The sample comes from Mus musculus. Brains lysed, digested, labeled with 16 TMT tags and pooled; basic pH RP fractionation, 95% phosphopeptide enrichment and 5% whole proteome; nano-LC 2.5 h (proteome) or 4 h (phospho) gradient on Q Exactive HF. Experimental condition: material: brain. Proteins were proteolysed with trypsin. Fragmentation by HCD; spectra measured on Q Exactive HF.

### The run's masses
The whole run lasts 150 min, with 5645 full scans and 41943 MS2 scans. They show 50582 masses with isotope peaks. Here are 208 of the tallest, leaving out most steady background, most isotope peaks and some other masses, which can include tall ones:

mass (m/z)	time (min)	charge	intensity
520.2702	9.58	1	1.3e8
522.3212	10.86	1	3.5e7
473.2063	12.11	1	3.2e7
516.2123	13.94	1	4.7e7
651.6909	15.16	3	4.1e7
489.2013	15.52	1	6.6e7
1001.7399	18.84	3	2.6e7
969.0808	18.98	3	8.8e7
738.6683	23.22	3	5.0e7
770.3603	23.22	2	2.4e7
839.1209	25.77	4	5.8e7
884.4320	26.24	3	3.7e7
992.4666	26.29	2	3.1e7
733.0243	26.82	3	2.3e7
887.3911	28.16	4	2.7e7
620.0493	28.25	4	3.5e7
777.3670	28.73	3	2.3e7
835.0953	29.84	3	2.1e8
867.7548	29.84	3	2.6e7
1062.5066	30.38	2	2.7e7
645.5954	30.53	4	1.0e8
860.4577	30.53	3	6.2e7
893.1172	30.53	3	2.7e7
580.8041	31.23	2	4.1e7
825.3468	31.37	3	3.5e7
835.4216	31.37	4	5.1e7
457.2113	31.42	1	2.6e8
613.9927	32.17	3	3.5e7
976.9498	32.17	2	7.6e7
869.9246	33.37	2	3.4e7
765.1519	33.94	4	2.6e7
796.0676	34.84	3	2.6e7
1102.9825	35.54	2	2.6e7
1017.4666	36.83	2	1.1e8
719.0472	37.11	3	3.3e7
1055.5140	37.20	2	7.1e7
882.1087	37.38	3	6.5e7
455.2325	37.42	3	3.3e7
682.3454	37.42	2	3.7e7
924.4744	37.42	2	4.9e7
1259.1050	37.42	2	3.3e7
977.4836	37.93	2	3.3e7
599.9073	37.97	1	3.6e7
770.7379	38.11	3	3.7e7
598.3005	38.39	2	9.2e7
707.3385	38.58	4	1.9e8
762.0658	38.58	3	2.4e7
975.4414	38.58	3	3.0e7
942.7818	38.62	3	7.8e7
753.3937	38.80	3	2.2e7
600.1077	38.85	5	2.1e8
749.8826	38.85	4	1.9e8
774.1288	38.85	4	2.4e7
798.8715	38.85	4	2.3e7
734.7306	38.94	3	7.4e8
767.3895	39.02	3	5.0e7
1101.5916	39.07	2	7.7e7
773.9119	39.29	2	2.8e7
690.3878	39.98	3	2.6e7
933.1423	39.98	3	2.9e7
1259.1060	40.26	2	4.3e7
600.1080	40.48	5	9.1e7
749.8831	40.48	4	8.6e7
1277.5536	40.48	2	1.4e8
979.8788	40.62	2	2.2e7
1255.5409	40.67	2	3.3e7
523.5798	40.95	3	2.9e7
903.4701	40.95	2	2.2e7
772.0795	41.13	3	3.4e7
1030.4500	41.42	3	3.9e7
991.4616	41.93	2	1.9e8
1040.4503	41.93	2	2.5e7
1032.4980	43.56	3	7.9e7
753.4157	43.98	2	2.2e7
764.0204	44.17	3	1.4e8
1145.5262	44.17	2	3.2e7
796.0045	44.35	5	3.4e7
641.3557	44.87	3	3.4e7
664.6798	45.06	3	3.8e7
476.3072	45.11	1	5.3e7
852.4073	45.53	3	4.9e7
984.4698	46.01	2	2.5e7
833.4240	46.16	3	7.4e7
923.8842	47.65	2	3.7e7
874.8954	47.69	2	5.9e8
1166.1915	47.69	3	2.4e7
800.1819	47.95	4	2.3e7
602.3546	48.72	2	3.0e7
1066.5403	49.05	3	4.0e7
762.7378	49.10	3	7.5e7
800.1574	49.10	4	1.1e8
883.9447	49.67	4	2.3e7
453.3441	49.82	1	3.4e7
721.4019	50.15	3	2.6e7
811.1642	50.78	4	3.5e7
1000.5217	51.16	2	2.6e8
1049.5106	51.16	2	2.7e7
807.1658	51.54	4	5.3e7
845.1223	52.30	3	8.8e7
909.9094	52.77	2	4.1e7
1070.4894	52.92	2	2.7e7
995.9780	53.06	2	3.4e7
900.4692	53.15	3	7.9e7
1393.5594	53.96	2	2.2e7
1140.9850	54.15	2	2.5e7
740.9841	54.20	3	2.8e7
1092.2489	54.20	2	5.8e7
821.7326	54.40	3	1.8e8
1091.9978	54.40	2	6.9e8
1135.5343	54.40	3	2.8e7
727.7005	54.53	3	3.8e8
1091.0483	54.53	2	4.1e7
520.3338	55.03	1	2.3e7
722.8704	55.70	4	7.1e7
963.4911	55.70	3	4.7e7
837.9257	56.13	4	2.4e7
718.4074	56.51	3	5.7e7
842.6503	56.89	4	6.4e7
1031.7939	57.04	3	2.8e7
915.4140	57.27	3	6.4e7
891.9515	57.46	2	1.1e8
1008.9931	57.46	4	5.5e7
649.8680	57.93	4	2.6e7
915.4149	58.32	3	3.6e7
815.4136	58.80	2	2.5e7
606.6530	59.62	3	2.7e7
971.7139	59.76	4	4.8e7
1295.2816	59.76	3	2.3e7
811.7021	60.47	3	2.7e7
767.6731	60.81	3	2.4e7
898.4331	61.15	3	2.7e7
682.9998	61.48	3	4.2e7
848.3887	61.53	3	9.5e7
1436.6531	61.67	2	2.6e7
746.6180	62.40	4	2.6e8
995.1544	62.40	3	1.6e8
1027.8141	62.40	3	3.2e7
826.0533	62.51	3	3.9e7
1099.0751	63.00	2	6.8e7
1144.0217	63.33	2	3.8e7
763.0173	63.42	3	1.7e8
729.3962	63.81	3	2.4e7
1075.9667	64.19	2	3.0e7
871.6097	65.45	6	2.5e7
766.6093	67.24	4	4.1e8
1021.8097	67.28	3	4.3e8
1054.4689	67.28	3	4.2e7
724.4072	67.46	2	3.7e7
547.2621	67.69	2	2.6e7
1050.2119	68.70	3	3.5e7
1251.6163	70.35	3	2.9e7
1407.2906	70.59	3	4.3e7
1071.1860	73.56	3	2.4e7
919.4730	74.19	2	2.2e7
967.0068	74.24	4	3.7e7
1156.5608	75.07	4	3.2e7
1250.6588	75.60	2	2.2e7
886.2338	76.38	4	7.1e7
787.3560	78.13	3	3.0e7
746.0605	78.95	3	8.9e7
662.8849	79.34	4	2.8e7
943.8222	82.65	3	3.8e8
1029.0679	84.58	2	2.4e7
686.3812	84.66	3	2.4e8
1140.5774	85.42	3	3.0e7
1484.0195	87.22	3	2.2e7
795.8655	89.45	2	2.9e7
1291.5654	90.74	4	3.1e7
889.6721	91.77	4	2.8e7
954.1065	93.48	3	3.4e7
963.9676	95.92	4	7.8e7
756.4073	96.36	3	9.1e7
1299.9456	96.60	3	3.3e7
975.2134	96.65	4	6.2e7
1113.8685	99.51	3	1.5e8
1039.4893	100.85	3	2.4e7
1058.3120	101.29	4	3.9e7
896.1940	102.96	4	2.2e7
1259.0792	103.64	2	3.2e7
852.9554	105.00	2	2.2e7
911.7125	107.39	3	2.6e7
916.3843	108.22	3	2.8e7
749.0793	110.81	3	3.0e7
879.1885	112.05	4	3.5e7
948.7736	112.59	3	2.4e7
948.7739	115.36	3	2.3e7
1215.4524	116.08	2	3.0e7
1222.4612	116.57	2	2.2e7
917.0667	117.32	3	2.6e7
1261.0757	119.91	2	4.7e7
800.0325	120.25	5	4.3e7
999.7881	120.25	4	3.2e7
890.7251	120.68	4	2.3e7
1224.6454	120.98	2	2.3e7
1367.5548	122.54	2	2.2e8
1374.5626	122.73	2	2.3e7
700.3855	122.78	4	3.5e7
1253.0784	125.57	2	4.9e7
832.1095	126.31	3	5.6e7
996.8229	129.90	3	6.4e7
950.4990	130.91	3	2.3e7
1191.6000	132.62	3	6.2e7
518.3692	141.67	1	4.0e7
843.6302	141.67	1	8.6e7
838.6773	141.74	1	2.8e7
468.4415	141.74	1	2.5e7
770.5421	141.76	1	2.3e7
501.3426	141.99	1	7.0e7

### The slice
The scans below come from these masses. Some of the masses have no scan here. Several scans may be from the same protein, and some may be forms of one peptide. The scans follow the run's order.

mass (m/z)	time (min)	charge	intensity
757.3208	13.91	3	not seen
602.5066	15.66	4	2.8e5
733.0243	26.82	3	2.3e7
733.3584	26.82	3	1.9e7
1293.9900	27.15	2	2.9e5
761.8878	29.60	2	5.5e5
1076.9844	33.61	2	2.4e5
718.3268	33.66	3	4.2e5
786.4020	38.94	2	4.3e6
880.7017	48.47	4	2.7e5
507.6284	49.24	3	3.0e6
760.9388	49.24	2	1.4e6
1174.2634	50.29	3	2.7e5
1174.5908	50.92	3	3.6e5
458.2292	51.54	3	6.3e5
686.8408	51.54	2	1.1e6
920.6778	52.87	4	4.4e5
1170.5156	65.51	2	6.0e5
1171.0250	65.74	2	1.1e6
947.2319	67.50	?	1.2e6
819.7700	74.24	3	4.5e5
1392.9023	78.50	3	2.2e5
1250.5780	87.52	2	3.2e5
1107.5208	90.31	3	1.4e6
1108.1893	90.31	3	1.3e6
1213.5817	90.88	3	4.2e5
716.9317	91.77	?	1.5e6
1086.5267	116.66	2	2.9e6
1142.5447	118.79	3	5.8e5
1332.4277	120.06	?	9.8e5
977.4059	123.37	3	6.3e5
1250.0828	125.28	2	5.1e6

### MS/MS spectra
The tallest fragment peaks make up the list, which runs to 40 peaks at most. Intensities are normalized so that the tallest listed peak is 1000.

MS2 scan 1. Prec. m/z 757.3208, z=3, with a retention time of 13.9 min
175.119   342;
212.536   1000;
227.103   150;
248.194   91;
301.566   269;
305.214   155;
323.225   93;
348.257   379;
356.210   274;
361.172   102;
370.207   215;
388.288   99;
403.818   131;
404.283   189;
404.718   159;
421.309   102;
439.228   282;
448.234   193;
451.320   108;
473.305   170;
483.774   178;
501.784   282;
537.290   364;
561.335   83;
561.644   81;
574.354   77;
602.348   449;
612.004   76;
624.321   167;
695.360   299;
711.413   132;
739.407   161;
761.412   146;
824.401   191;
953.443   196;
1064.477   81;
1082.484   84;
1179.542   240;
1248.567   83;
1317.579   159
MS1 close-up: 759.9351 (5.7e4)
Putative peptide: [TMTpro]-VS[Phospho]EHSS[Phospho]PEEEASPHQR
Match confidence: 85%
Could also be: [TMTpro]-VS[Phospho]EHS[Phospho]SPEEEASPHQR (confidence 10%)
These differ only in where the modification sits.
From: Protein phosphatase 1 regulatory subunit 1B (Ppp1r1b, Q60829)
Matched peaks under the best match: 175.119 = y1 | 227.103 = PE internal | 305.214 = tag ion | 370.207 = b4-H3PO4²⁺ | 404.283 = b1 | 473.305 = b2-H3PO4 | 537.290 = y4 | 602.348 = b3-H3PO4 | 624.321 = y5 | 695.360 = y6 | 739.407 = b4-H3PO4 | 824.401 = y7 | 953.443 = y8 | 1064.477 = y9-H2O | 1082.484 = y9 | 1179.542 = y10 | 1248.567 = y11-H3PO4

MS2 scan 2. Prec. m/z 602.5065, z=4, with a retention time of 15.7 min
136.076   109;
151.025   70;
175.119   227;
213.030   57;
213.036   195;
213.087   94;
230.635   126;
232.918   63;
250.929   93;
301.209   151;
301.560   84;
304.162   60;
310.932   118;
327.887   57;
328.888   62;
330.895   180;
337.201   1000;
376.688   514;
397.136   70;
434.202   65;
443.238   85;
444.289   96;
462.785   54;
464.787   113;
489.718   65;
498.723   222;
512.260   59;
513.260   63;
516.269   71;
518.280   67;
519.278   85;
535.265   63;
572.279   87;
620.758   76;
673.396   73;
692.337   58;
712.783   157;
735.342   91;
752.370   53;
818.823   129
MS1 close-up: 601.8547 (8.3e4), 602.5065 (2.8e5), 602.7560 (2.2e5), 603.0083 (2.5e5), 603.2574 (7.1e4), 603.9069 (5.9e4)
Putative peptide: [TMTpro]-RPDPDS[Phospho]DEDEDYERER
Match confidence: 99%
From: Splicing factor 45 (Rbm17, Q8JZX4)
Matched peaks: 136.076 = Y immonium | 175.119 = y1 | 213.087 = PD internal | 230.635 = y3²⁺ | 304.162 = y2 | 337.201 = b3²⁺ | 376.688 = y5²⁺ | 434.202 = y6²⁺ | 443.238 = b5²⁺ | 489.718 = y7-H2O²⁺ | 498.723 = y7²⁺ | 535.265 = b7-H3PO4²⁺ | 572.279 = y4-NH3 | 620.758 = y9²⁺ | 673.396 = b3 | 712.783 = y11-H3PO4²⁺ | 735.342 = y5-NH3 | 752.370 = y5 | 818.823 = y13-H3PO4²⁺

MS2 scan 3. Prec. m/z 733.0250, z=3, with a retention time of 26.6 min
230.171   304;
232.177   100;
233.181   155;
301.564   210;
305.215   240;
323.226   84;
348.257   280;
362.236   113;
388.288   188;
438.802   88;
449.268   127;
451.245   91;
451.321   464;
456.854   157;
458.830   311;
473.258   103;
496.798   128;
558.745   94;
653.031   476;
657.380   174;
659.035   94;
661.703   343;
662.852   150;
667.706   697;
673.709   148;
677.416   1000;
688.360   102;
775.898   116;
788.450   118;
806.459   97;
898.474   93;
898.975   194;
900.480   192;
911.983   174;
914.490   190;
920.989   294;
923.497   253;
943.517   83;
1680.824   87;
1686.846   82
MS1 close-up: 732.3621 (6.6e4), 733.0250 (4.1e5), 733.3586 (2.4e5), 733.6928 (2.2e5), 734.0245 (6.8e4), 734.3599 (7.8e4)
Putative peptide: [TMTpro]-GST[Phospho]SS[Phospho]TRLHEPEK[TMTpro]
Match confidence: 40%
Could also be: [TMTpro]-GSTS[Phospho]S[Phospho]TRLHEPEK[TMTpro] (confidence 30%); [TMTpro]-GST[Phospho]S[Phospho]STRLHEPEK[TMTpro] (confidence 15%)
These differ only in where the modification sits.
From: Tyrosine-protein phosphatase non-receptor type substrate 1 (Sirpa, P97797)
Matched peaks under the best match: 305.215 = tag ion | 362.236 = b1 | 449.268 = b2 | 451.321 = y1 | 657.380 = y8²⁺ | 677.416 = y3 | 788.450 = y4-H2O | 806.459 = y4 | 943.517 = y5

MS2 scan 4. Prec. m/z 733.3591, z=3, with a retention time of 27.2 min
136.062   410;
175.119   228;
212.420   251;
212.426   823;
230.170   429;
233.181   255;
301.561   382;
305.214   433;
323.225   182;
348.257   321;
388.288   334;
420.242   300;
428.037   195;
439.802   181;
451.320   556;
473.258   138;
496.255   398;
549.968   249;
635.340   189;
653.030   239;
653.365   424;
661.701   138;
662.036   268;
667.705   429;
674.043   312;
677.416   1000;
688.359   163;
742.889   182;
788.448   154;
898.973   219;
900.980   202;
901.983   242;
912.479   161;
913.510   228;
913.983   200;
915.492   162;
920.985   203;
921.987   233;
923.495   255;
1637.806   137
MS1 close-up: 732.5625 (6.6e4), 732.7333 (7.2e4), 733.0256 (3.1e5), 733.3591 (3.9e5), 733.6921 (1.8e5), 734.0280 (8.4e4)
Putative peptide: unknown

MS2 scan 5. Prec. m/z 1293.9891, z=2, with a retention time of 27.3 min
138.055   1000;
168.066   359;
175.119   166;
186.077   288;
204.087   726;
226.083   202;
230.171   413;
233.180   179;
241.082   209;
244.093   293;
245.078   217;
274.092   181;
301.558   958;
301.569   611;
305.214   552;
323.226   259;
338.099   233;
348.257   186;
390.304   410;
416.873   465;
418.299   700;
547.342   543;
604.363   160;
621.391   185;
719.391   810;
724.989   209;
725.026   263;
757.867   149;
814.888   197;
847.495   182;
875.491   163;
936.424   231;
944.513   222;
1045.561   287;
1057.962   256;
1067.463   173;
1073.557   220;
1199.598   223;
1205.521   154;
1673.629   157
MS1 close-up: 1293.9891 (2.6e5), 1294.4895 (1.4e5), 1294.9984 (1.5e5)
Putative peptide: [TMTpro]-LEGDRS[Phospho]EGS[Phospho]GQENENEDEE
Match confidence: 90%
From: DDB1- and CUL4-associated factor 6 (Dcaf6, Q9DC22)
Matched peaks: 305.214 = tag ion | 390.304 = a1 | 418.299 = b1 | 547.342 = b2 | 604.363 = b3 | 719.391 = b4 | 847.495 = a5 | 875.491 = b5 | 944.513 = b6-H3PO4 | 1073.557 = b7-H3PO4

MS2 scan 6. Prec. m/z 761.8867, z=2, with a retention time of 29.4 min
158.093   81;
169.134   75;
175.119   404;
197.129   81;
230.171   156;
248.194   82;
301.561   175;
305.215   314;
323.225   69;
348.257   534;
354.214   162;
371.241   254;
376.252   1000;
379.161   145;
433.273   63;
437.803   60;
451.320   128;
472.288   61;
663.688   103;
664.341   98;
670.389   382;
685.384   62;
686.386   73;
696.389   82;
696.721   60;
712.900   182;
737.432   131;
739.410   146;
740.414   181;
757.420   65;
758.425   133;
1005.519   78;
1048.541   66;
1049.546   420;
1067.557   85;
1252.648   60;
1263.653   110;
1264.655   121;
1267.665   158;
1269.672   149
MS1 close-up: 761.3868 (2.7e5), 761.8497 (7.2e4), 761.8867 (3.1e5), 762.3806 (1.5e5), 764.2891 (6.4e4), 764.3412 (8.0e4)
Putative peptide: [TMTpro]-APPDS[Phospho]PTTPVR as its M+1 isotope
Match confidence: 95%
From: Tau-tubulin kinase 1 (Ttbk1, Q6PCN3)
Matched peaks: 158.093 = y1-NH3 | 169.134 = PV-CO internal | 175.119 = y1 | 197.129 = PV internal | 305.215 = tag ion | 348.257 = a1 | 354.214 = y3-NH3 | 371.241 = y3 | 376.252 = b1 | 472.288 = y4 | 670.389 = y6 | 685.384 = b4 | 686.386 = b4 iso1 | 739.410 = y7-H3PO4 | 740.414 = y7-H3PO4 iso1 | 1048.541 = y10-H3PO4 | 1049.546 = y10-H3PO4 iso1

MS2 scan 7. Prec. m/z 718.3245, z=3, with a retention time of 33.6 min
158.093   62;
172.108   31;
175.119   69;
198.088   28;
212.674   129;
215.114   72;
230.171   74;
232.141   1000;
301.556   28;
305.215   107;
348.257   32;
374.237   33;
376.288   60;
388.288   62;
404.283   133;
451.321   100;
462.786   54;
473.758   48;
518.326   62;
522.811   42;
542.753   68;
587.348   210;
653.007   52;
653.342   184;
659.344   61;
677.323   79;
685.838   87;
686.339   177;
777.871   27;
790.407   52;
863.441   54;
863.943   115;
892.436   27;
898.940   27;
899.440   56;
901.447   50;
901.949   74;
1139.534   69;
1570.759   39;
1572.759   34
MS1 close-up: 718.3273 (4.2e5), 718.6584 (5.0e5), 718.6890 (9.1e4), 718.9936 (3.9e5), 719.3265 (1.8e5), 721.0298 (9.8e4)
Putative peptide: [TMTpro]-VNS[Phospho]PES[Phospho]ERLSTAADGR
Match confidence: 99%
From: Tau-tubulin kinase 1 (Ttbk1, Q6PCN3)
Matched peaks: 158.093 = y1-NH3 | 175.119 = y1 | 215.114 = y2-NH3 | 232.141 = y2 | 305.215 = tag ion | 376.288 = a1 | 404.283 = b1 | 473.758 = y9²⁺ | 518.326 = b2 | 587.348 = b3-H3PO4 | 677.323 = y7 | 685.838 = y13-H3PO4²⁺ | 790.407 = y8

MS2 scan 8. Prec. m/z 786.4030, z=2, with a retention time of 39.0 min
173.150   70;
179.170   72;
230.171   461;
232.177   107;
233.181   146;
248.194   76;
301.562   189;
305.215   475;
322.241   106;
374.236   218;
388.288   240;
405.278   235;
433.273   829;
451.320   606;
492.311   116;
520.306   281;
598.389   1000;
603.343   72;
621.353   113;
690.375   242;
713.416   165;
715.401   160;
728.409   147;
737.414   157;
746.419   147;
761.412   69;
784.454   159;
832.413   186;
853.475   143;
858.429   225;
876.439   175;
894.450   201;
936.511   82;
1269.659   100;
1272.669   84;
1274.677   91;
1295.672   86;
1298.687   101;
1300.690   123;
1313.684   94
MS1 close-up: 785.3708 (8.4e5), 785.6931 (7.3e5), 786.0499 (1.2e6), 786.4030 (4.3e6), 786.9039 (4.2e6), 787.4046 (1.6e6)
Putative peptide: [TMTpro]-QSTS[Phospho]ADFK[TMTpro]
Match confidence: 99%
From: Poly(A) binding protein, cytoplasmic 1-like 2A (Pabpc1l2a, A0ABA7IW68)
Matched peaks: 305.215 = tag ion | 405.278 = a1 | 433.273 = b1 | 451.320 = y1 | 492.311 = a2 | 520.306 = b2 | 598.389 = y2 | 603.343 = b3-H2O | 621.353 = b3 | 690.375 = b4-H3PO4 | 713.416 = y3 | 737.414 = precursor-H3PO4²⁺ | 761.412 = b5-H3PO4 | 784.454 = y4 | 853.475 = y5-H3PO4 | 876.439 = b6-H3PO4

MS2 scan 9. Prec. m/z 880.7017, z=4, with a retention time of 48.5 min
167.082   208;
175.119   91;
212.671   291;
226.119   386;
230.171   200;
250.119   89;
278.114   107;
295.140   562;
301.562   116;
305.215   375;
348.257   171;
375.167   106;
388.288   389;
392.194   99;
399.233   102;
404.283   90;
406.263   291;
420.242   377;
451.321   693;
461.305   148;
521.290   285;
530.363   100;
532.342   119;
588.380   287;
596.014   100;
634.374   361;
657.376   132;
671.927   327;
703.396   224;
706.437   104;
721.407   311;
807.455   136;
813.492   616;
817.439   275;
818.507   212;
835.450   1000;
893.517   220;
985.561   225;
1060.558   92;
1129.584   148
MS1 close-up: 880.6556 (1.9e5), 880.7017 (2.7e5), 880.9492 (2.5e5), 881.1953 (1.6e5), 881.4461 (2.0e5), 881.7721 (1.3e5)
Putative peptide: [TMTpro]-DTLSNPQS[Phospho]PQPSPYNS[Phospho]PK[TMTpro]PQHK[TMTpro]
Match confidence: 80%
Could also be: [TMTpro]-DTLSNPQSPQPS[Phospho]PYNS[Phospho]PK[TMTpro]PQHK[TMTpro] (confidence 10%)
These differ only in where the modification sits.
From: E3 ubiquitin-protein ligase NEDD4-like (Nedd4l, Q8CFI0)
Matched peaks under the best match: 226.119 = PQ internal | 250.119 = YN-CO internal | 278.114 = YN internal | 305.215 = tag ion | 375.167 = PYN internal | 420.242 = b1 | 451.321 = y1 | 521.290 = b2 | 530.363 = PK[TMTpro] internal | 588.380 = y2 | 634.374 = b3 | 671.927 = y6²⁺ | 703.396 = b4-H2O | 706.437 = y7-H3PO4²⁺ | 721.407 = b4 | 807.455 = a5 | 813.492 = y4 | 817.439 = b5-H2O | 835.450 = b5 | 893.517 = y10-H3PO4²⁺ | 985.561 = y12-H3PO4²⁺ | 1060.558 = b7 | 1129.584 = b8-H3PO4

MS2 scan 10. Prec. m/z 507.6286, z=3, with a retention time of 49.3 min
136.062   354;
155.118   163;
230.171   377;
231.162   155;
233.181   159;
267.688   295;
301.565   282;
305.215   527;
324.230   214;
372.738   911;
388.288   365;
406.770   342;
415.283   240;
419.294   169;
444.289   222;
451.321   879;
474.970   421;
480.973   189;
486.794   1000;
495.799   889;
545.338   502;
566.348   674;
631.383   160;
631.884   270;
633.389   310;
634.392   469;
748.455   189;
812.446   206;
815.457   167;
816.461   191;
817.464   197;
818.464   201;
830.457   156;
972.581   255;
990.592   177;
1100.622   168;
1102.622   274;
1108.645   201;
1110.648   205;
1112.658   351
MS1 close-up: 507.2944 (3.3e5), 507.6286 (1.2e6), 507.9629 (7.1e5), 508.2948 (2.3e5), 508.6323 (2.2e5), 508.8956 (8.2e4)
Putative peptide: [TMTpro]-RTLS[Phospho]IDK[TMTpro]
Match confidence: 85%
Could also be: [TMTpro]-RTIS[Phospho]LDK[TMTpro] (confidence 10%)
Mass alone cannot separate the I and L versions.
From: ATP-dependent 6-phosphofructokinase, liver type (Pfkl, P12382) (or a close relative)
Matched peaks under the best match: 231.162 = b1²⁺ | 305.215 = tag ion | 372.738 = b4-H3PO4²⁺ | 451.321 = y1 | 474.970 = precursor-H3PO4³⁺ | 486.794 = b6-H3PO4²⁺ | 545.338 = b2-NH3 | 566.348 = y2 | 748.455 = y4-H3PO4 | 972.581 = b6-H3PO4

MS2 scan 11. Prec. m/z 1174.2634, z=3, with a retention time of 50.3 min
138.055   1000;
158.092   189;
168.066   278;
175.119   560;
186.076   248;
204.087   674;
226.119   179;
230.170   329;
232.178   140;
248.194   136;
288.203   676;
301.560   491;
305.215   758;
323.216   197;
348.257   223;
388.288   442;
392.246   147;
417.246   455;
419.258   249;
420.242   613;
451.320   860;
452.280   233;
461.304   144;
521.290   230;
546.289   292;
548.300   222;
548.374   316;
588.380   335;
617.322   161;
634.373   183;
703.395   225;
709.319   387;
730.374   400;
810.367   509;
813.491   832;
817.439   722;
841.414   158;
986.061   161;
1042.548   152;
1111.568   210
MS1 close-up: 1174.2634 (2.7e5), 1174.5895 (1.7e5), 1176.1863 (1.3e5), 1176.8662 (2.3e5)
Putative peptide: [TMTpro]-DTLS[Phospho]NPQSPQPSPYNS[Phospho]PK[TMTpro]PQHK[TMTpro] as its M+1 isotope
Match confidence: 30%
Could also be: [TMTpro]-DTLS[Phospho]NPQSPQPS[Phospho]PYNSPK[TMTpro]PQHK[TMTpro] as its M+1 isotope (confidence 25%); [TMTpro]-DTLS[Phospho]NPQS[Phospho]PQPSPYNSPK[TMTpro]PQHK[TMTpro] as its M+1 isotope (confidence 25%); [TMTpro]-DTLS[Phospho]NPQSPQPSPY[Phospho]NSPK[TMTpro]PQHK[TMTpro] as its M+1 isotope (confidence 5%)
These differ only in where the modification sits.
From: E3 ubiquitin-protein ligase NEDD4-like (Nedd4l, Q8CFI0), if the peptide is right
Matched peaks under the best match: 305.215 = tag ion | 392.246 = a1 | 420.242 = b1 | 451.320 = y1 | 521.290 = b2 | 588.380 = y2 | 634.373 = b3 | 703.395 = b4-H3PO4 | 813.491 = y4 | 817.439 = b5-H3PO4 | 1042.548 = b7-H3PO4

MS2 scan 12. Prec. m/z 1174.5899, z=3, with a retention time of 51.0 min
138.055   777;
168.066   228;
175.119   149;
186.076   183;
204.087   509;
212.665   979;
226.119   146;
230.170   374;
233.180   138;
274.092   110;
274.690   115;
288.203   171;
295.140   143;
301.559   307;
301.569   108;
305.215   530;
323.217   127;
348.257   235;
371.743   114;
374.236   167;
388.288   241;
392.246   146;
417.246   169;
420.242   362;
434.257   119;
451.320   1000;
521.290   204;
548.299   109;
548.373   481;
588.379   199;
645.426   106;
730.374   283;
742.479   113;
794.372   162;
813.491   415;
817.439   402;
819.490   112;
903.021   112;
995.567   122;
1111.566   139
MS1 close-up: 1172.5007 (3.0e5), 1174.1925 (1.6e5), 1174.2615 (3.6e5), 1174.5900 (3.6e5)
Putative peptide: [TMTpro]-DTLS[Phospho]NPQS[Phospho]PQPSPYNSPK[TMTpro]PQHK[TMTpro] as its M+2 isotope
Match confidence: 20%
Could also be: [TMTpro]-DTLS[Phospho]NPQSPQPS[Phospho]PYNSPK[TMTpro]PQHK[TMTpro] as its M+2 isotope (confidence 20%); [TMTpro]-DTLS[Phospho]NPQSPQPSPYNS[Phospho]PK[TMTpro]PQHK[TMTpro] as its M+2 isotope (confidence 15%); [TMTpro]-DTLS[Phospho]NPQS[Phospho]PQPSPYN[Deamidated]SPK[TMTpro]PQHK[TMTpro] as its M+1 isotope (confidence 10%)
From: E3 ubiquitin-protein ligase NEDD4-like (Nedd4l, Q8CFI0), if the peptide is right
Matched peaks under the best match: 305.215 = tag ion | 392.246 = a1 | 420.242 = b1 | 451.320 = y1 | 521.290 = b2 | 588.379 = y2 | 813.491 = y4 | 817.439 = b5-H3PO4

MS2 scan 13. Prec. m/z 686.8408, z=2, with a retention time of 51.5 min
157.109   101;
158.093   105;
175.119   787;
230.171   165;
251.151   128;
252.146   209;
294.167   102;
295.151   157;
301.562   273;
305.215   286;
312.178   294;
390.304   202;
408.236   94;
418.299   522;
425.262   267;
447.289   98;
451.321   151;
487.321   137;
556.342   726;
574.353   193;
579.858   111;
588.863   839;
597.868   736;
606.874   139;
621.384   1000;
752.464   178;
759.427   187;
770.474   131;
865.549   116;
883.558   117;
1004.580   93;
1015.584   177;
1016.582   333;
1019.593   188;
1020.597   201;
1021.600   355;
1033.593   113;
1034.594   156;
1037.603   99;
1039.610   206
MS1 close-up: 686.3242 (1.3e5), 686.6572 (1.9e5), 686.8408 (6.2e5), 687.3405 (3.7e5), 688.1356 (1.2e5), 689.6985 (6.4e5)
Putative peptide: [TMTpro]-LS[Phospho]S[Phospho]PVLHR
Match confidence: 99%
From: Drebrin (Dbn1, Q9QXS6)
Matched peaks: 157.109 = y1-H2O | 158.093 = y1-NH3 | 175.119 = y1 | 294.167 = y2-H2O | 295.151 = y2-NH3 | 305.215 = tag ion | 312.178 = y2 | 390.304 = a1 | 408.236 = y3-NH3 | 418.299 = b1 | 425.262 = y3 | 487.321 = b2-H3PO4 | 621.384 = y5

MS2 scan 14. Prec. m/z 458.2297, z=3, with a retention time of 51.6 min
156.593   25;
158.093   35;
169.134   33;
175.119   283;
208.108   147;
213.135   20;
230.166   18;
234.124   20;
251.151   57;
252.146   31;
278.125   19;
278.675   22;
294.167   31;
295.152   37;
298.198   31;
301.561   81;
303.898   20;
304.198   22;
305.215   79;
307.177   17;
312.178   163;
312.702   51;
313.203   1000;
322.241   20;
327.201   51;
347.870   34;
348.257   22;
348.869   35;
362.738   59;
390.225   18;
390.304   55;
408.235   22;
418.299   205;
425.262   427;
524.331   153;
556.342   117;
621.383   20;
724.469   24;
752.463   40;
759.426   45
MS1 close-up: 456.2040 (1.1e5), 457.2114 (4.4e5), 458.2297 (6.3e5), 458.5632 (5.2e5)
Same neutral mass as scan 13, in a different charge state and at about the same time. The peaks in common include scan 13's b1, y1, y2, y3 and y5.
Putative peptide: [TMTpro]-LS[Phospho]S[Phospho]PVLHR
Match confidence: 99%
From: Drebrin (Dbn1, Q9QXS6)
Matched peaks: 156.593 = y2²⁺ | 158.093 = y1-NH3 | 175.119 = y1 | 213.135 = y3²⁺ | 251.151 = LH internal | 294.167 = y2-H2O | 295.152 = y2-NH3 | 305.215 = tag ion | 312.178 = y2 | 390.304 = a1 | 408.235 = y3-NH3 | 418.299 = b1 | 425.262 = y3 | 524.331 = y4 | 621.383 = y5

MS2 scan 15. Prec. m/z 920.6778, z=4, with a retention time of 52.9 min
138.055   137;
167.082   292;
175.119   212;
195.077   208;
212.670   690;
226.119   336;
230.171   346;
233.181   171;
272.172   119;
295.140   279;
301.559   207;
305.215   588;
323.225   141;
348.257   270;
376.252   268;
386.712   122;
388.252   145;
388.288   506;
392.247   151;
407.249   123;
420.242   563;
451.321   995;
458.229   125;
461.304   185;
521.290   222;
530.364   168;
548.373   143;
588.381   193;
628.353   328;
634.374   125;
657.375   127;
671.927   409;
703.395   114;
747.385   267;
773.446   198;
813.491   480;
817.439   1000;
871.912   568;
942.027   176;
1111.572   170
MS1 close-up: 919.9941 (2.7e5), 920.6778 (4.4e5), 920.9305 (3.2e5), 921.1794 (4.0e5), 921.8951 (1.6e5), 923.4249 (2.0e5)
Putative peptide: [TMTpro]-DTLS[Phospho]NPQS[Phospho]PQPS[Phospho]PYNS[Phospho]PK[TMTpro]PQHK[TMTpro]
Match confidence: 45%
Could also be: [TMTpro]-DTLS[Phospho]NPQS[Phospho]PQPS[Phospho]PY[Phospho]NSPK[TMTpro]PQHK[TMTpro] (confidence 15%); [TMTpro]-DTLS[Phospho]NPQS[Phospho]PQPSPY[Phospho]NS[Phospho]PK[TMTpro]PQHK[TMTpro] (confidence 10%); [TMTpro]-DTLS[Phospho]NPQSPQPS[Phospho]PY[Phospho]NS[Phospho]PK[TMTpro]PQHK[TMTpro] (confidence 10%)
These differ only in where the modification sits.
From: E3 ubiquitin-protein ligase NEDD4-like (Nedd4l, Q8CFI0)
Matched peaks under the best match: 305.215 = tag ion | 392.247 = a1 | 407.249 = y4²⁺ | 420.242 = b1 | 451.321 = y1 | 521.290 = b2 | 588.381 = y2 | 634.374 = b3 | 671.927 = y6²⁺ | 703.395 = b4-H3PO4 | 813.491 = y4 | 817.439 = b5-H3PO4

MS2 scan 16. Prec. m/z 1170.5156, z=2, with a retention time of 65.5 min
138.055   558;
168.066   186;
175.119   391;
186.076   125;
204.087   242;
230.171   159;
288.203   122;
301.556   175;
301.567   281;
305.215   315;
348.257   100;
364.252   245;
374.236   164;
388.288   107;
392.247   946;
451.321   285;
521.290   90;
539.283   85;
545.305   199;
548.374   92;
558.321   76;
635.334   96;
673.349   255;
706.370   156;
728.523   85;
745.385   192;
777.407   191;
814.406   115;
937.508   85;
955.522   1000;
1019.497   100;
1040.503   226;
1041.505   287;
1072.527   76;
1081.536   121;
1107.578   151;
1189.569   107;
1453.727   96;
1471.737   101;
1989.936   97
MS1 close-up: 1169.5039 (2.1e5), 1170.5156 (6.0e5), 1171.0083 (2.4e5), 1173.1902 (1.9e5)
Putative peptide: [TMTpro]-SPS[Phospho]DSSTAST[Phospho]PIAEQIER
Match confidence: 65%
Could also be: [TMTpro]-S[Phospho]PSDSSTAST[Phospho]PIAEQIER (confidence 10%); [TMTpro]-SPS[Phospho]DSSTAS[Phospho]TPIAEQIER (confidence 10%)
These differ only in where the modification sits.
From: Drebrin (Dbn1, Q9QXS6)
Matched peaks under the best match: 175.119 = y1 | 305.215 = tag ion | 364.252 = a1 | 392.247 = b1 | 539.283 = PIAEQ internal | 545.305 = y4 | 558.321 = b3-H3PO4 | 673.349 = b4-H3PO4 | 745.385 = y6 | 937.508 = y8-H2O | 955.522 = y8 | 1019.497 = b8-H3PO4 | 1471.737 = y14-H3PO4

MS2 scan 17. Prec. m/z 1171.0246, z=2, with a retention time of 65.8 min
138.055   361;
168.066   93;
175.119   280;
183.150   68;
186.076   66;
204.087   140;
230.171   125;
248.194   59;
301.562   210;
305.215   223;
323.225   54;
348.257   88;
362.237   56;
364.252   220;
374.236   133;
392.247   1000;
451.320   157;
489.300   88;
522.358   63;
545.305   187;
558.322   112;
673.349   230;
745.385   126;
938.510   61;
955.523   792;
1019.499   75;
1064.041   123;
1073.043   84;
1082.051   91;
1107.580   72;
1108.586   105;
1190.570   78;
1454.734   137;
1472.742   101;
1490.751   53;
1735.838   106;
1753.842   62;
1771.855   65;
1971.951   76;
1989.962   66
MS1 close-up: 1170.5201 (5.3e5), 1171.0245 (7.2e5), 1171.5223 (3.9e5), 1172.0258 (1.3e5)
Putative peptide: [TMTpro]-SPS[Phospho]DSSTAST[Phospho]PIAEQIER as its M+1 isotope
Match confidence: 60%
Could also be: [TMTpro]-SPS[Phospho]DSSTAS[Phospho]TPIAEQIER as its M+1 isotope (confidence 10%); [TMTpro]-SPSDS[Phospho]STAST[Phospho]PIAEQIER as its M+1 isotope (confidence 5%)
These differ only in where the modification sits.
From: Drebrin (Dbn1, Q9QXS6), if the peptide is right
Matched peaks under the best match: 175.119 = y1 | 305.215 = tag ion | 364.252 = a1 | 392.247 = b1 | 489.300 = b2 | 545.305 = y4 | 558.322 = b3-H3PO4 | 673.349 = b4-H3PO4 | 745.385 = y6 | 955.523 = y8 | 1019.499 = b8-H3PO4

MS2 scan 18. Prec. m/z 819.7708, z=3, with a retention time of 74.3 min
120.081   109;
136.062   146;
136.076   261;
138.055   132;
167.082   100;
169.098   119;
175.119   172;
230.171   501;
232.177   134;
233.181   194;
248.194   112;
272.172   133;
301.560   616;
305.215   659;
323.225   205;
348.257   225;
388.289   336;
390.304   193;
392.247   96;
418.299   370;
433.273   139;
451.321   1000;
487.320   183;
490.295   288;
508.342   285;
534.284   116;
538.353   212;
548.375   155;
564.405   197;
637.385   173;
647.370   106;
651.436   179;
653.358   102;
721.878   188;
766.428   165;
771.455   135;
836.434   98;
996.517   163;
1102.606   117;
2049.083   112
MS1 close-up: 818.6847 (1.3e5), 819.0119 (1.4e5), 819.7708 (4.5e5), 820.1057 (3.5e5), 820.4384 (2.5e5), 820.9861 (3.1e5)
Putative peptide: [TMTpro]-LS[Phospho]TDDLK[TMTpro]TEEEGK[TMTpro]
Match confidence: 80%
Could also be: [TMTpro]-LST[Phospho]DDLK[TMTpro]TEEEGK[TMTpro] (confidence 20%)
These differ only in where the modification sits.
From: Sodium channel regulatory subunit beta-2 (Scn2b, Q56A07)
Matched peaks under the best match: 305.215 = tag ion | 390.304 = a1 | 418.299 = b1 | 451.321 = y1 | 487.320 = b2-H3PO4 | 508.342 = y2 | 637.385 = y3 | 766.428 = y4 | 771.455 = y8²⁺ | 996.517 = y6

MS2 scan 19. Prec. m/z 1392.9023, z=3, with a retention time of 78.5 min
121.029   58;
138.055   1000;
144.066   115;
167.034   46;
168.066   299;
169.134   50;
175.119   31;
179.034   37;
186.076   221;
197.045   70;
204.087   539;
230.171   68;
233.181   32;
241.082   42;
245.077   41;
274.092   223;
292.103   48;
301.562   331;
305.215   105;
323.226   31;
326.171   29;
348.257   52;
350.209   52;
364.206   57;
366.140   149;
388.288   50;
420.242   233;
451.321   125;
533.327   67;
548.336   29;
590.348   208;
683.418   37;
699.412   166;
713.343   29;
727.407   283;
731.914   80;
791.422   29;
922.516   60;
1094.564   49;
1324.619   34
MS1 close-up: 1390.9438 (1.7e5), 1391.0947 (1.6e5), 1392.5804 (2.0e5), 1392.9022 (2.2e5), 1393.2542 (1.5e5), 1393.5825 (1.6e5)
Putative peptide: [TMTpro]-DLGHPVEEEDES[Phospho]GDQEDDDDEIDDGDK[TMTpro]DQDI
Match confidence: 90%
From: General vesicular transport factor p115 (Uso1, Q9Z1Z0)
Matched peaks: 305.215 = tag ion | 364.206 = b4²⁺ | 420.242 = b1 | 533.327 = b2 | 590.348 = b3 | 699.412 = a4 | 713.343 = b10²⁺ | 727.407 = b4 | 922.516 = y5 | 1094.564 = y7 | 1324.619 = y9

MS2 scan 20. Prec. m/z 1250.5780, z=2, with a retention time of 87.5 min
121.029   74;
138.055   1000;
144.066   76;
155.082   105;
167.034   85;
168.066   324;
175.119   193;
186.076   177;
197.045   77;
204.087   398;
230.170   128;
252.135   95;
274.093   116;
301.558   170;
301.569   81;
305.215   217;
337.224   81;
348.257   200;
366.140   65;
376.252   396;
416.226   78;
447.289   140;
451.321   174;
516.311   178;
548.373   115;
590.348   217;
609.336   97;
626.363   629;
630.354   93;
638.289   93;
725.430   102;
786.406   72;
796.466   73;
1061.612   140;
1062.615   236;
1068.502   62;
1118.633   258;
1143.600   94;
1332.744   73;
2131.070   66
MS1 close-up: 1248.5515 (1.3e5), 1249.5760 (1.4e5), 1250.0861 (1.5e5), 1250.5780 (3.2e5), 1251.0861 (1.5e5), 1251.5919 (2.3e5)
Putative peptide: [TMTpro]-AAS[Phospho]GGSS[Phospho]GENVGPPAAVPGPLSR as its M+1 isotope
Match confidence: 45%
Could also be: [TMTpro]-AAS[Phospho]GGS[Phospho]SGENVGPPAAVPGPLSR as its M+1 isotope (confidence 35%); [TMTpro]-AASGGS[Phospho]S[Phospho]GEN[Deamidated]VGPPAAVPGPLSR (confidence 10%)
From: Isoform 2 of Serine/threonine-protein kinase TAO2 (Taok2, Q6ZQ29-2) (or a close relative)
Matched peaks under the best match: 175.119 = y1 | 252.135 = GPP internal | 305.215 = tag ion | 348.257 = a1 | 376.252 = b1 | 447.289 = b2 | 516.311 = b3-H3PO4 | 609.336 = y6-NH3 | 626.363 = y6 | 630.354 = b5-H3PO4 | 725.430 = y7 | 796.466 = y8 | 1061.612 = y11 | 1062.615 = y11 iso1 | 1118.633 = y12

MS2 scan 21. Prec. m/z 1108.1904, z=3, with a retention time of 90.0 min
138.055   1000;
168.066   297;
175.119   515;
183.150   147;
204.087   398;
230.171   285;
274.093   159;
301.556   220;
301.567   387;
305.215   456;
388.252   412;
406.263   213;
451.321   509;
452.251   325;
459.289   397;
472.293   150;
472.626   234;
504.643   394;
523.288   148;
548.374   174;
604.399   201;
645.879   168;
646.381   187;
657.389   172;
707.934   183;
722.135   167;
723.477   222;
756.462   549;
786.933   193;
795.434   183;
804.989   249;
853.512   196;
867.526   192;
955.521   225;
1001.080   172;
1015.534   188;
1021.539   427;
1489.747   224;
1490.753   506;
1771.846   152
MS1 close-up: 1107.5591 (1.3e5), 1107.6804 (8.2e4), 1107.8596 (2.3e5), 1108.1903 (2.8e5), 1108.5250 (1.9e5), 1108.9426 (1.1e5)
Putative peptide: [TMTpro]-M[Oxidation]APT[Phospho]PIPTRS[Phospho]PSDSSTASTPIAEQIER as its M+2 isotope
Match confidence: 30%
Could also be: [TMTpro]-M[Oxidation]APT[Phospho]PIPT[Phospho]RSPSDSSTASTPIAEQIER as its M+2 isotope (confidence 10%); [TMTpro]-M[Oxidation]APT[Phospho]PIPTRSPS[Phospho]DSSTASTPIAEQIER as its M+2 isotope (confidence 10%)
These differ only in where the modification sits.
From: Drebrin (Dbn1, Q9QXS6), if the peptide is right
Matched peaks under the best match: 175.119 = y1 | 305.215 = tag ion | 452.251 = b1 | 459.289 = b2-CH4SO | 523.288 = b2 | 955.521 = y8 | 1489.747 = y14 | 1490.753 = y14 iso1 | 1771.846 = y17-NH3

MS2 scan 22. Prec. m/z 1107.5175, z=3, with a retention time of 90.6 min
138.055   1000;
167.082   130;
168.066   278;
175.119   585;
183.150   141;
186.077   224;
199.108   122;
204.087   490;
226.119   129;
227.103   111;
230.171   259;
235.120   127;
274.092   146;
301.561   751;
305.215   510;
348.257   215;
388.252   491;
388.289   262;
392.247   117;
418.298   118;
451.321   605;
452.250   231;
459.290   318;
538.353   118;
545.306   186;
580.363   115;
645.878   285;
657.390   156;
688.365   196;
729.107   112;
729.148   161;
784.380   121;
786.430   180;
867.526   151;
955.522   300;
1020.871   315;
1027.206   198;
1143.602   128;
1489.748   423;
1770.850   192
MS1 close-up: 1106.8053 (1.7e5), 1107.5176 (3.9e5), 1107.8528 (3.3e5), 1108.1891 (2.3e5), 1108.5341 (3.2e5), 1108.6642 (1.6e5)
Putative peptide: [TMTpro]-M[Oxidation]APT[Phospho]PIPTRS[Phospho]PSDSSTASTPIAEQIER
Match confidence: 30%
Could also be: [TMTpro]-M[Oxidation]APT[Phospho]PIPTRSPS[Phospho]DSSTASTPIAEQIER (confidence 15%); [TMTpro]-M[Oxidation]APTPIPTRS[Phospho]PS[Phospho]DSSTASTPIAEQIER (confidence 5%)
These differ only in where the modification sits.
From: Drebrin (Dbn1, Q9QXS6), if the peptide is right
Matched peaks under the best match: 175.119 = y1 | 305.215 = tag ion | 452.250 = b1 | 459.290 = b2-CH4SO | 545.306 = y4 | 955.522 = y8 | 1143.602 = y10 | 1489.748 = y14 | 1770.850 = y17-H2O

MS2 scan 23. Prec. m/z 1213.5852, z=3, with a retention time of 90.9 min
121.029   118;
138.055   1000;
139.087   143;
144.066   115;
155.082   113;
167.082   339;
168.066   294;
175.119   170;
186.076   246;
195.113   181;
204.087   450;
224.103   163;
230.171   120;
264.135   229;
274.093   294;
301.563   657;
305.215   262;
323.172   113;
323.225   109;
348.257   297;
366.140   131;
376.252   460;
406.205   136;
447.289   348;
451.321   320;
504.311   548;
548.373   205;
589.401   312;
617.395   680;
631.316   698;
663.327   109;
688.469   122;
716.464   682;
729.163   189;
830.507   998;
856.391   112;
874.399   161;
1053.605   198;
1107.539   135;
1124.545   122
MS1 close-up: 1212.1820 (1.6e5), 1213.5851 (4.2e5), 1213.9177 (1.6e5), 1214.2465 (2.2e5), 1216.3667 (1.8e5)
Putative peptide: [TMTpro]-AAGLVNPGS[Phospho]PPPPTQQNQYIHISSS[Phospho]PQSSGR as its M+2 isotope
Match confidence: 60%
Could also be: [TMTpro]-AAGLVNPGS[Phospho]PPPPTQQNQYIHIS[Phospho]SSPQSSGR as its M+2 isotope (confidence 15%); [TMTpro]-AAGLVNPGS[Phospho]PPPPTQQNQYIHISS[Phospho]SPQSSGR as its M+2 isotope (confidence 10%)
These differ only in where the modification sits.
From: Ataxin-1 (Atxn1, P54254)
Matched peaks under the best match: 155.082 = PG internal | 175.119 = y1 | 195.113 = PP internal | 305.215 = tag ion | 348.257 = a1 | 376.252 = b1 | 406.205 = y4 | 447.289 = b2 | 504.311 = b3 | 589.401 = a4 | 617.395 = b4 | 631.316 = y6 | 688.469 = a5 | 716.464 = b5 | 830.507 = b6 | 874.399 = y9-H3PO4 | 1053.605 = b9-H3PO4 | 1124.545 = y11-H3PO4

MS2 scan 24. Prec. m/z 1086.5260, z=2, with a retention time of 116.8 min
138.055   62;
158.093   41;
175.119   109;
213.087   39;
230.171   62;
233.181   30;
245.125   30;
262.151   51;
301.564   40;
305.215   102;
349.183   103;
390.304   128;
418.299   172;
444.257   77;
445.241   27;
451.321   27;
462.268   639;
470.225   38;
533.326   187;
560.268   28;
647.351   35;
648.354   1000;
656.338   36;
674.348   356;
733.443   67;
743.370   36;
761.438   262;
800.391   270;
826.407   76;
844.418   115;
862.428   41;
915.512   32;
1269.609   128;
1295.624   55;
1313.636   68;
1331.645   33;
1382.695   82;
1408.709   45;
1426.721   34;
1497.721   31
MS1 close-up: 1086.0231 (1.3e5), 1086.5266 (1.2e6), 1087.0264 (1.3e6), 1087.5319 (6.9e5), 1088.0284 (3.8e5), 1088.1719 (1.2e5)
Putative peptide: [TMTpro]-IDDIPGLSDTS[Phospho]PDLSSR
Match confidence: 85%
Could also be: [TMTpro]-IDDIPGLS[Phospho]DTSPDLSSR (confidence 10%)
These differ only in where the modification sits.
From: Solute carrier family 12 member 6 (Slc12a6, Q924N4)
Matched peaks under the best match: 158.093 = y1-NH3 | 175.119 = y1 | 213.087 = PD internal | 245.125 = y2-NH3 | 262.151 = y2 | 305.215 = tag ion | 349.183 = y3 | 390.304 = a1 | 418.299 = b1 | 444.257 = y4-H2O | 445.241 = y4-NH3 | 462.268 = y4 | 470.225 = PGLSD internal | 533.326 = b2 | 560.268 = y5-NH3 | 648.354 = b3 | 656.338 = y6-H2O | 674.348 = y6 | 733.443 = a4 | 743.370 = y7-H3PO4 | 761.438 = b4 | 844.418 = y8-H3PO4 | 915.512 = b6 | 1313.636 = y13-H3PO4 | 1426.721 = y14-H3PO4

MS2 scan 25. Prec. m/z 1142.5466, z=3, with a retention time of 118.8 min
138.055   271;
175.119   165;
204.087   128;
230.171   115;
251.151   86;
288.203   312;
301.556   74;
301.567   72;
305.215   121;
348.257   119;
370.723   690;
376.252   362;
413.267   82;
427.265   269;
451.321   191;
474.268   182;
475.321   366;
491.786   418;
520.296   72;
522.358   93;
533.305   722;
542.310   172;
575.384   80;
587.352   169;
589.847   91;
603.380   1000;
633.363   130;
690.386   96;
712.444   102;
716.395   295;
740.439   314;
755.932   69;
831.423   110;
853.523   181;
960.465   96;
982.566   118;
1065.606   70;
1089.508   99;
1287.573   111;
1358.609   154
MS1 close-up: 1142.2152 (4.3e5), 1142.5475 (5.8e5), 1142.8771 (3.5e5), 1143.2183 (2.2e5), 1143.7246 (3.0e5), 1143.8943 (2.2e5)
Putative peptide: [TMTpro]-AVQHLQ[Deamidated]T[Phospho]ISNLSENQASEEEDELGELR as its M+1 isotope
Match confidence: 90%
From: Protein phosphatase 1 regulatory subunit 1B (Ppp1r1b, Q60829)
Matched peaks: 175.119 = y1 | 251.151 = HL internal | 288.203 = y2 | 305.215 = tag ion | 348.257 = a1 | 370.723 = b4²⁺ | 376.252 = b1 | 427.265 = b5²⁺ | 474.268 = y4 | 475.321 = b2 | 491.786 = b6²⁺ | 533.305 = b7-H3PO4²⁺ | 575.384 = a3 | 587.352 = y5 | 589.847 = b8-H3PO4²⁺ | 603.380 = b3 | 633.363 = b9-H3PO4²⁺ | 690.386 = b10-H3PO4²⁺ | 712.444 = a4 | 716.395 = y6 | 740.439 = b4 | 831.423 = y7 | 853.523 = b5 | 960.465 = y8 | 982.566 = b6 | 1065.606 = b7-H3PO4 | 1089.508 = y9 | 1287.573 = y11-H2O | 1358.609 = y12-H2O

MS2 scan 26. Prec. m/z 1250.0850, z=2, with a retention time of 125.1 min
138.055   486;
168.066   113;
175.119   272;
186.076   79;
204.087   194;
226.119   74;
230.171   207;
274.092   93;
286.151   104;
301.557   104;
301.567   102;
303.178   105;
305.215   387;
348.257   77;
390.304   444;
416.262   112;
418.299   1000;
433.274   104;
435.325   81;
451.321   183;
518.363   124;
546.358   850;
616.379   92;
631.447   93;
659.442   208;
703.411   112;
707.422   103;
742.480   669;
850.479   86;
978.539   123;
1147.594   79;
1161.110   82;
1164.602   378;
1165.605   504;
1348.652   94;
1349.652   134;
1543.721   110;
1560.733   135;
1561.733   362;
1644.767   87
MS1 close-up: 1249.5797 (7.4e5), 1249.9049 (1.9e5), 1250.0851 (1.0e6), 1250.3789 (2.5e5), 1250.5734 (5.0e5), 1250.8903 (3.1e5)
Putative peptide: [TMTpro]-LQIT[Phospho]PDS[Phospho]N[Deamidated]GEQFSSLIQR as its M+1 isotope
Match confidence: 90%
From: E3 ubiquitin-protein ligase NEDD4-like (Nedd4l, Q8CFI0)
Matched peaks: 175.119 = y1 | 286.151 = y2-NH3 | 303.178 = y2 | 305.215 = tag ion | 390.304 = a1 | 416.262 = y3 | 418.299 = b1 | 518.363 = a2 | 546.358 = b2 | 616.379 = y5 | 631.447 = a3 | 659.442 = b3 | 703.411 = y6 | 742.480 = b4-H3PO4 | 850.479 = y7 | 978.539 = y8 | 1164.602 = y10 | 1165.605 = y10 iso1 | 1348.652 = y12-H3PO4 | 1349.652 = y12-H3PO4 iso1 | 1560.733 = y14-H3PO4 | 1561.733 = y14-H3PO4 iso1

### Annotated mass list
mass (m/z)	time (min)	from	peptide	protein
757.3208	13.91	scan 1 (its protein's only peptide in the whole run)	[TMTpro]-VS[Phospho]EHSS[Phospho]PEEEASPHQR (site uncertain)	Ppp1r1b (rests on one peptide)
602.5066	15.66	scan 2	[TMTpro]-RPDPDS[Phospho]DEDEDYERER	Rbm17
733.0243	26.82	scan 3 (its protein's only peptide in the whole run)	[TMTpro]-GST[Phospho]SS[Phospho]TRLHEPEK[TMTpro] (site uncertain)	Sirpa (rests on one peptide)
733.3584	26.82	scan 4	no label	-
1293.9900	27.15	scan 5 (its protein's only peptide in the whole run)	[TMTpro]-LEGDRS[Phospho]EGS[Phospho]GQENENEDEE	Dcaf6 (rests on one peptide)
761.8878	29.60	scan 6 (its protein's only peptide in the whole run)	[TMTpro]-APPDS[Phospho]PTTPVR as its M+1 isotope	Ttbk1 (rests on one peptide)
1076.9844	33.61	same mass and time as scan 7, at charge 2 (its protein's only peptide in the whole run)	[TMTpro]-VNS[Phospho]PES[Phospho]ERLSTAADGR	Ttbk1 (rests on one peptide)
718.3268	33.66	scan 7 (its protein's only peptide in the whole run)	[TMTpro]-VNS[Phospho]PES[Phospho]ERLSTAADGR	Ttbk1 (rests on one peptide)
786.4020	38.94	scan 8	[TMTpro]-QSTS[Phospho]ADFK[TMTpro]	Pabpc1l2a
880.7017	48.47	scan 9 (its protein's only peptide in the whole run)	[TMTpro]-DTLSNPQS[Phospho]PQPSPYNS[Phospho]PK[TMTpro]PQHK[TMTpro] (site uncertain)	Nedd4l (rests on one peptide)
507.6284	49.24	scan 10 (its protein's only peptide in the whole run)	[TMTpro]-RTLS[Phospho]IDK[TMTpro]	Pfkl (or a close relative) (rests on one peptide)
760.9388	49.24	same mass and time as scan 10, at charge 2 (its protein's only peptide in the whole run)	[TMTpro]-RTLS[Phospho]IDK[TMTpro]	Pfkl (or a close relative) (rests on one peptide)
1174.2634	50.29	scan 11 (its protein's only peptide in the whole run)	[TMTpro]-DTLS[Phospho]NPQSPQPSPYNS[Phospho]PK[TMTpro]PQHK[TMTpro] as its M+1 isotope (only a guess)	Nedd4l, if the peptide is right (rests on one peptide)
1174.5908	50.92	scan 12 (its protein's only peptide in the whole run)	[TMTpro]-DTLS[Phospho]NPQS[Phospho]PQPSPYNSPK[TMTpro]PQHK[TMTpro] as its M+2 isotope (only a guess)	Nedd4l, if the peptide is right (rests on one peptide)
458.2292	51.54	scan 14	[TMTpro]-LS[Phospho]S[Phospho]PVLHR	Dbn1
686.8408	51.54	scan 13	[TMTpro]-LS[Phospho]S[Phospho]PVLHR	Dbn1
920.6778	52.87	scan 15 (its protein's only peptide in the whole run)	[TMTpro]-DTLS[Phospho]NPQS[Phospho]PQPS[Phospho]PYNS[Phospho]PK[TMTpro]PQHK[TMTpro] (site uncertain)	Nedd4l (rests on one peptide)
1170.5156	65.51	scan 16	[TMTpro]-SPS[Phospho]DSSTAST[Phospho]PIAEQIER (site uncertain)	Dbn1
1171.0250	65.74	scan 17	[TMTpro]-SPS[Phospho]DSSTAST[Phospho]PIAEQIER as its M+1 isotope (uncertain)	Dbn1, if the peptide is right
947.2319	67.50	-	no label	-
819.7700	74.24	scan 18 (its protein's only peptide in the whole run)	[TMTpro]-LS[Phospho]TDDLK[TMTpro]TEEEGK[TMTpro] (site uncertain)	Scn2b (rests on one peptide)
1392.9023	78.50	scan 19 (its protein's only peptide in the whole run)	[TMTpro]-DLGHPVEEEDES[Phospho]GDQEDDDDEIDDGDK[TMTpro]DQDI	Uso1 (rests on one peptide)
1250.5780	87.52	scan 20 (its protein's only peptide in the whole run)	[TMTpro]-AAS[Phospho]GGSS[Phospho]GENVGPPAAVPGPLSR as its M+1 isotope (modification uncertain)	Taok2 (or a close relative) (rests on one peptide)
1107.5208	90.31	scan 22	[TMTpro]-M[Oxidation]APT[Phospho]PIPTRS[Phospho]PSDSSTASTPIAEQIER (only a guess)	Dbn1, if the peptide is right
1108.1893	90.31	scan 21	[TMTpro]-M[Oxidation]APT[Phospho]PIPTRS[Phospho]PSDSSTASTPIAEQIER as its M+2 isotope (only a guess)	Dbn1, if the peptide is right
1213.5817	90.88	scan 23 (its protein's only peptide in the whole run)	[TMTpro]-AAGLVNPGS[Phospho]PPPPTQQNQYIHISSS[Phospho]PQSSGR as its M+2 isotope (site uncertain)	Atxn1 (rests on one peptide)
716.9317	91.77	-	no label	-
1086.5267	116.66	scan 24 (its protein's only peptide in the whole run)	[TMTpro]-IDDIPGLSDTS[Phospho]PDLSSR (site uncertain)	Slc12a6 (rests on one peptide)
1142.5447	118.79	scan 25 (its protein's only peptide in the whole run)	[TMTpro]-AVQHLQ[Deamidated]T[Phospho]ISNLSENQASEEEDELGELR as its M+1 isotope	Ppp1r1b (rests on one peptide)
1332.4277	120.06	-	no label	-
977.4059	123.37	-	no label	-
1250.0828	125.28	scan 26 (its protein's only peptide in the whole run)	[TMTpro]-LQIT[Phospho]PDS[Phospho]N[Deamidated]GEQFSSLIQR as its M+1 isotope	Nedd4l (rests on one peptide)

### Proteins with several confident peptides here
- Scans 1 and 25: 2 peptides of Protein phosphatase 1 regulatory subunit 1B (Ppp1r1b, Q60829). These scans cover residues 41-56 and 81-107 of its 194 residues.
- Scans 6 and 7: 2 peptides of Tau-tubulin kinase 1 (Ttbk1, Q6PCN3). These scans cover residues 437-447 and 454-469 of its 1308 residues.
- Scans 9, 15 and 26: 2 peptides of E3 ubiquitin-protein ligase NEDD4-like (Nedd4l, Q8CFI0). These scans cover residues 344-361 and 501-522 of its 1004 residues. Scans 11 and 12 may belong here too.
- Scans 13, 14 and 16: 2 peptides of Drebrin (Dbn1, Q9QXS6). These scans cover residues 140-147 and 385-402 of its 706 residues. Scans 17, 21 and 22 may belong here too.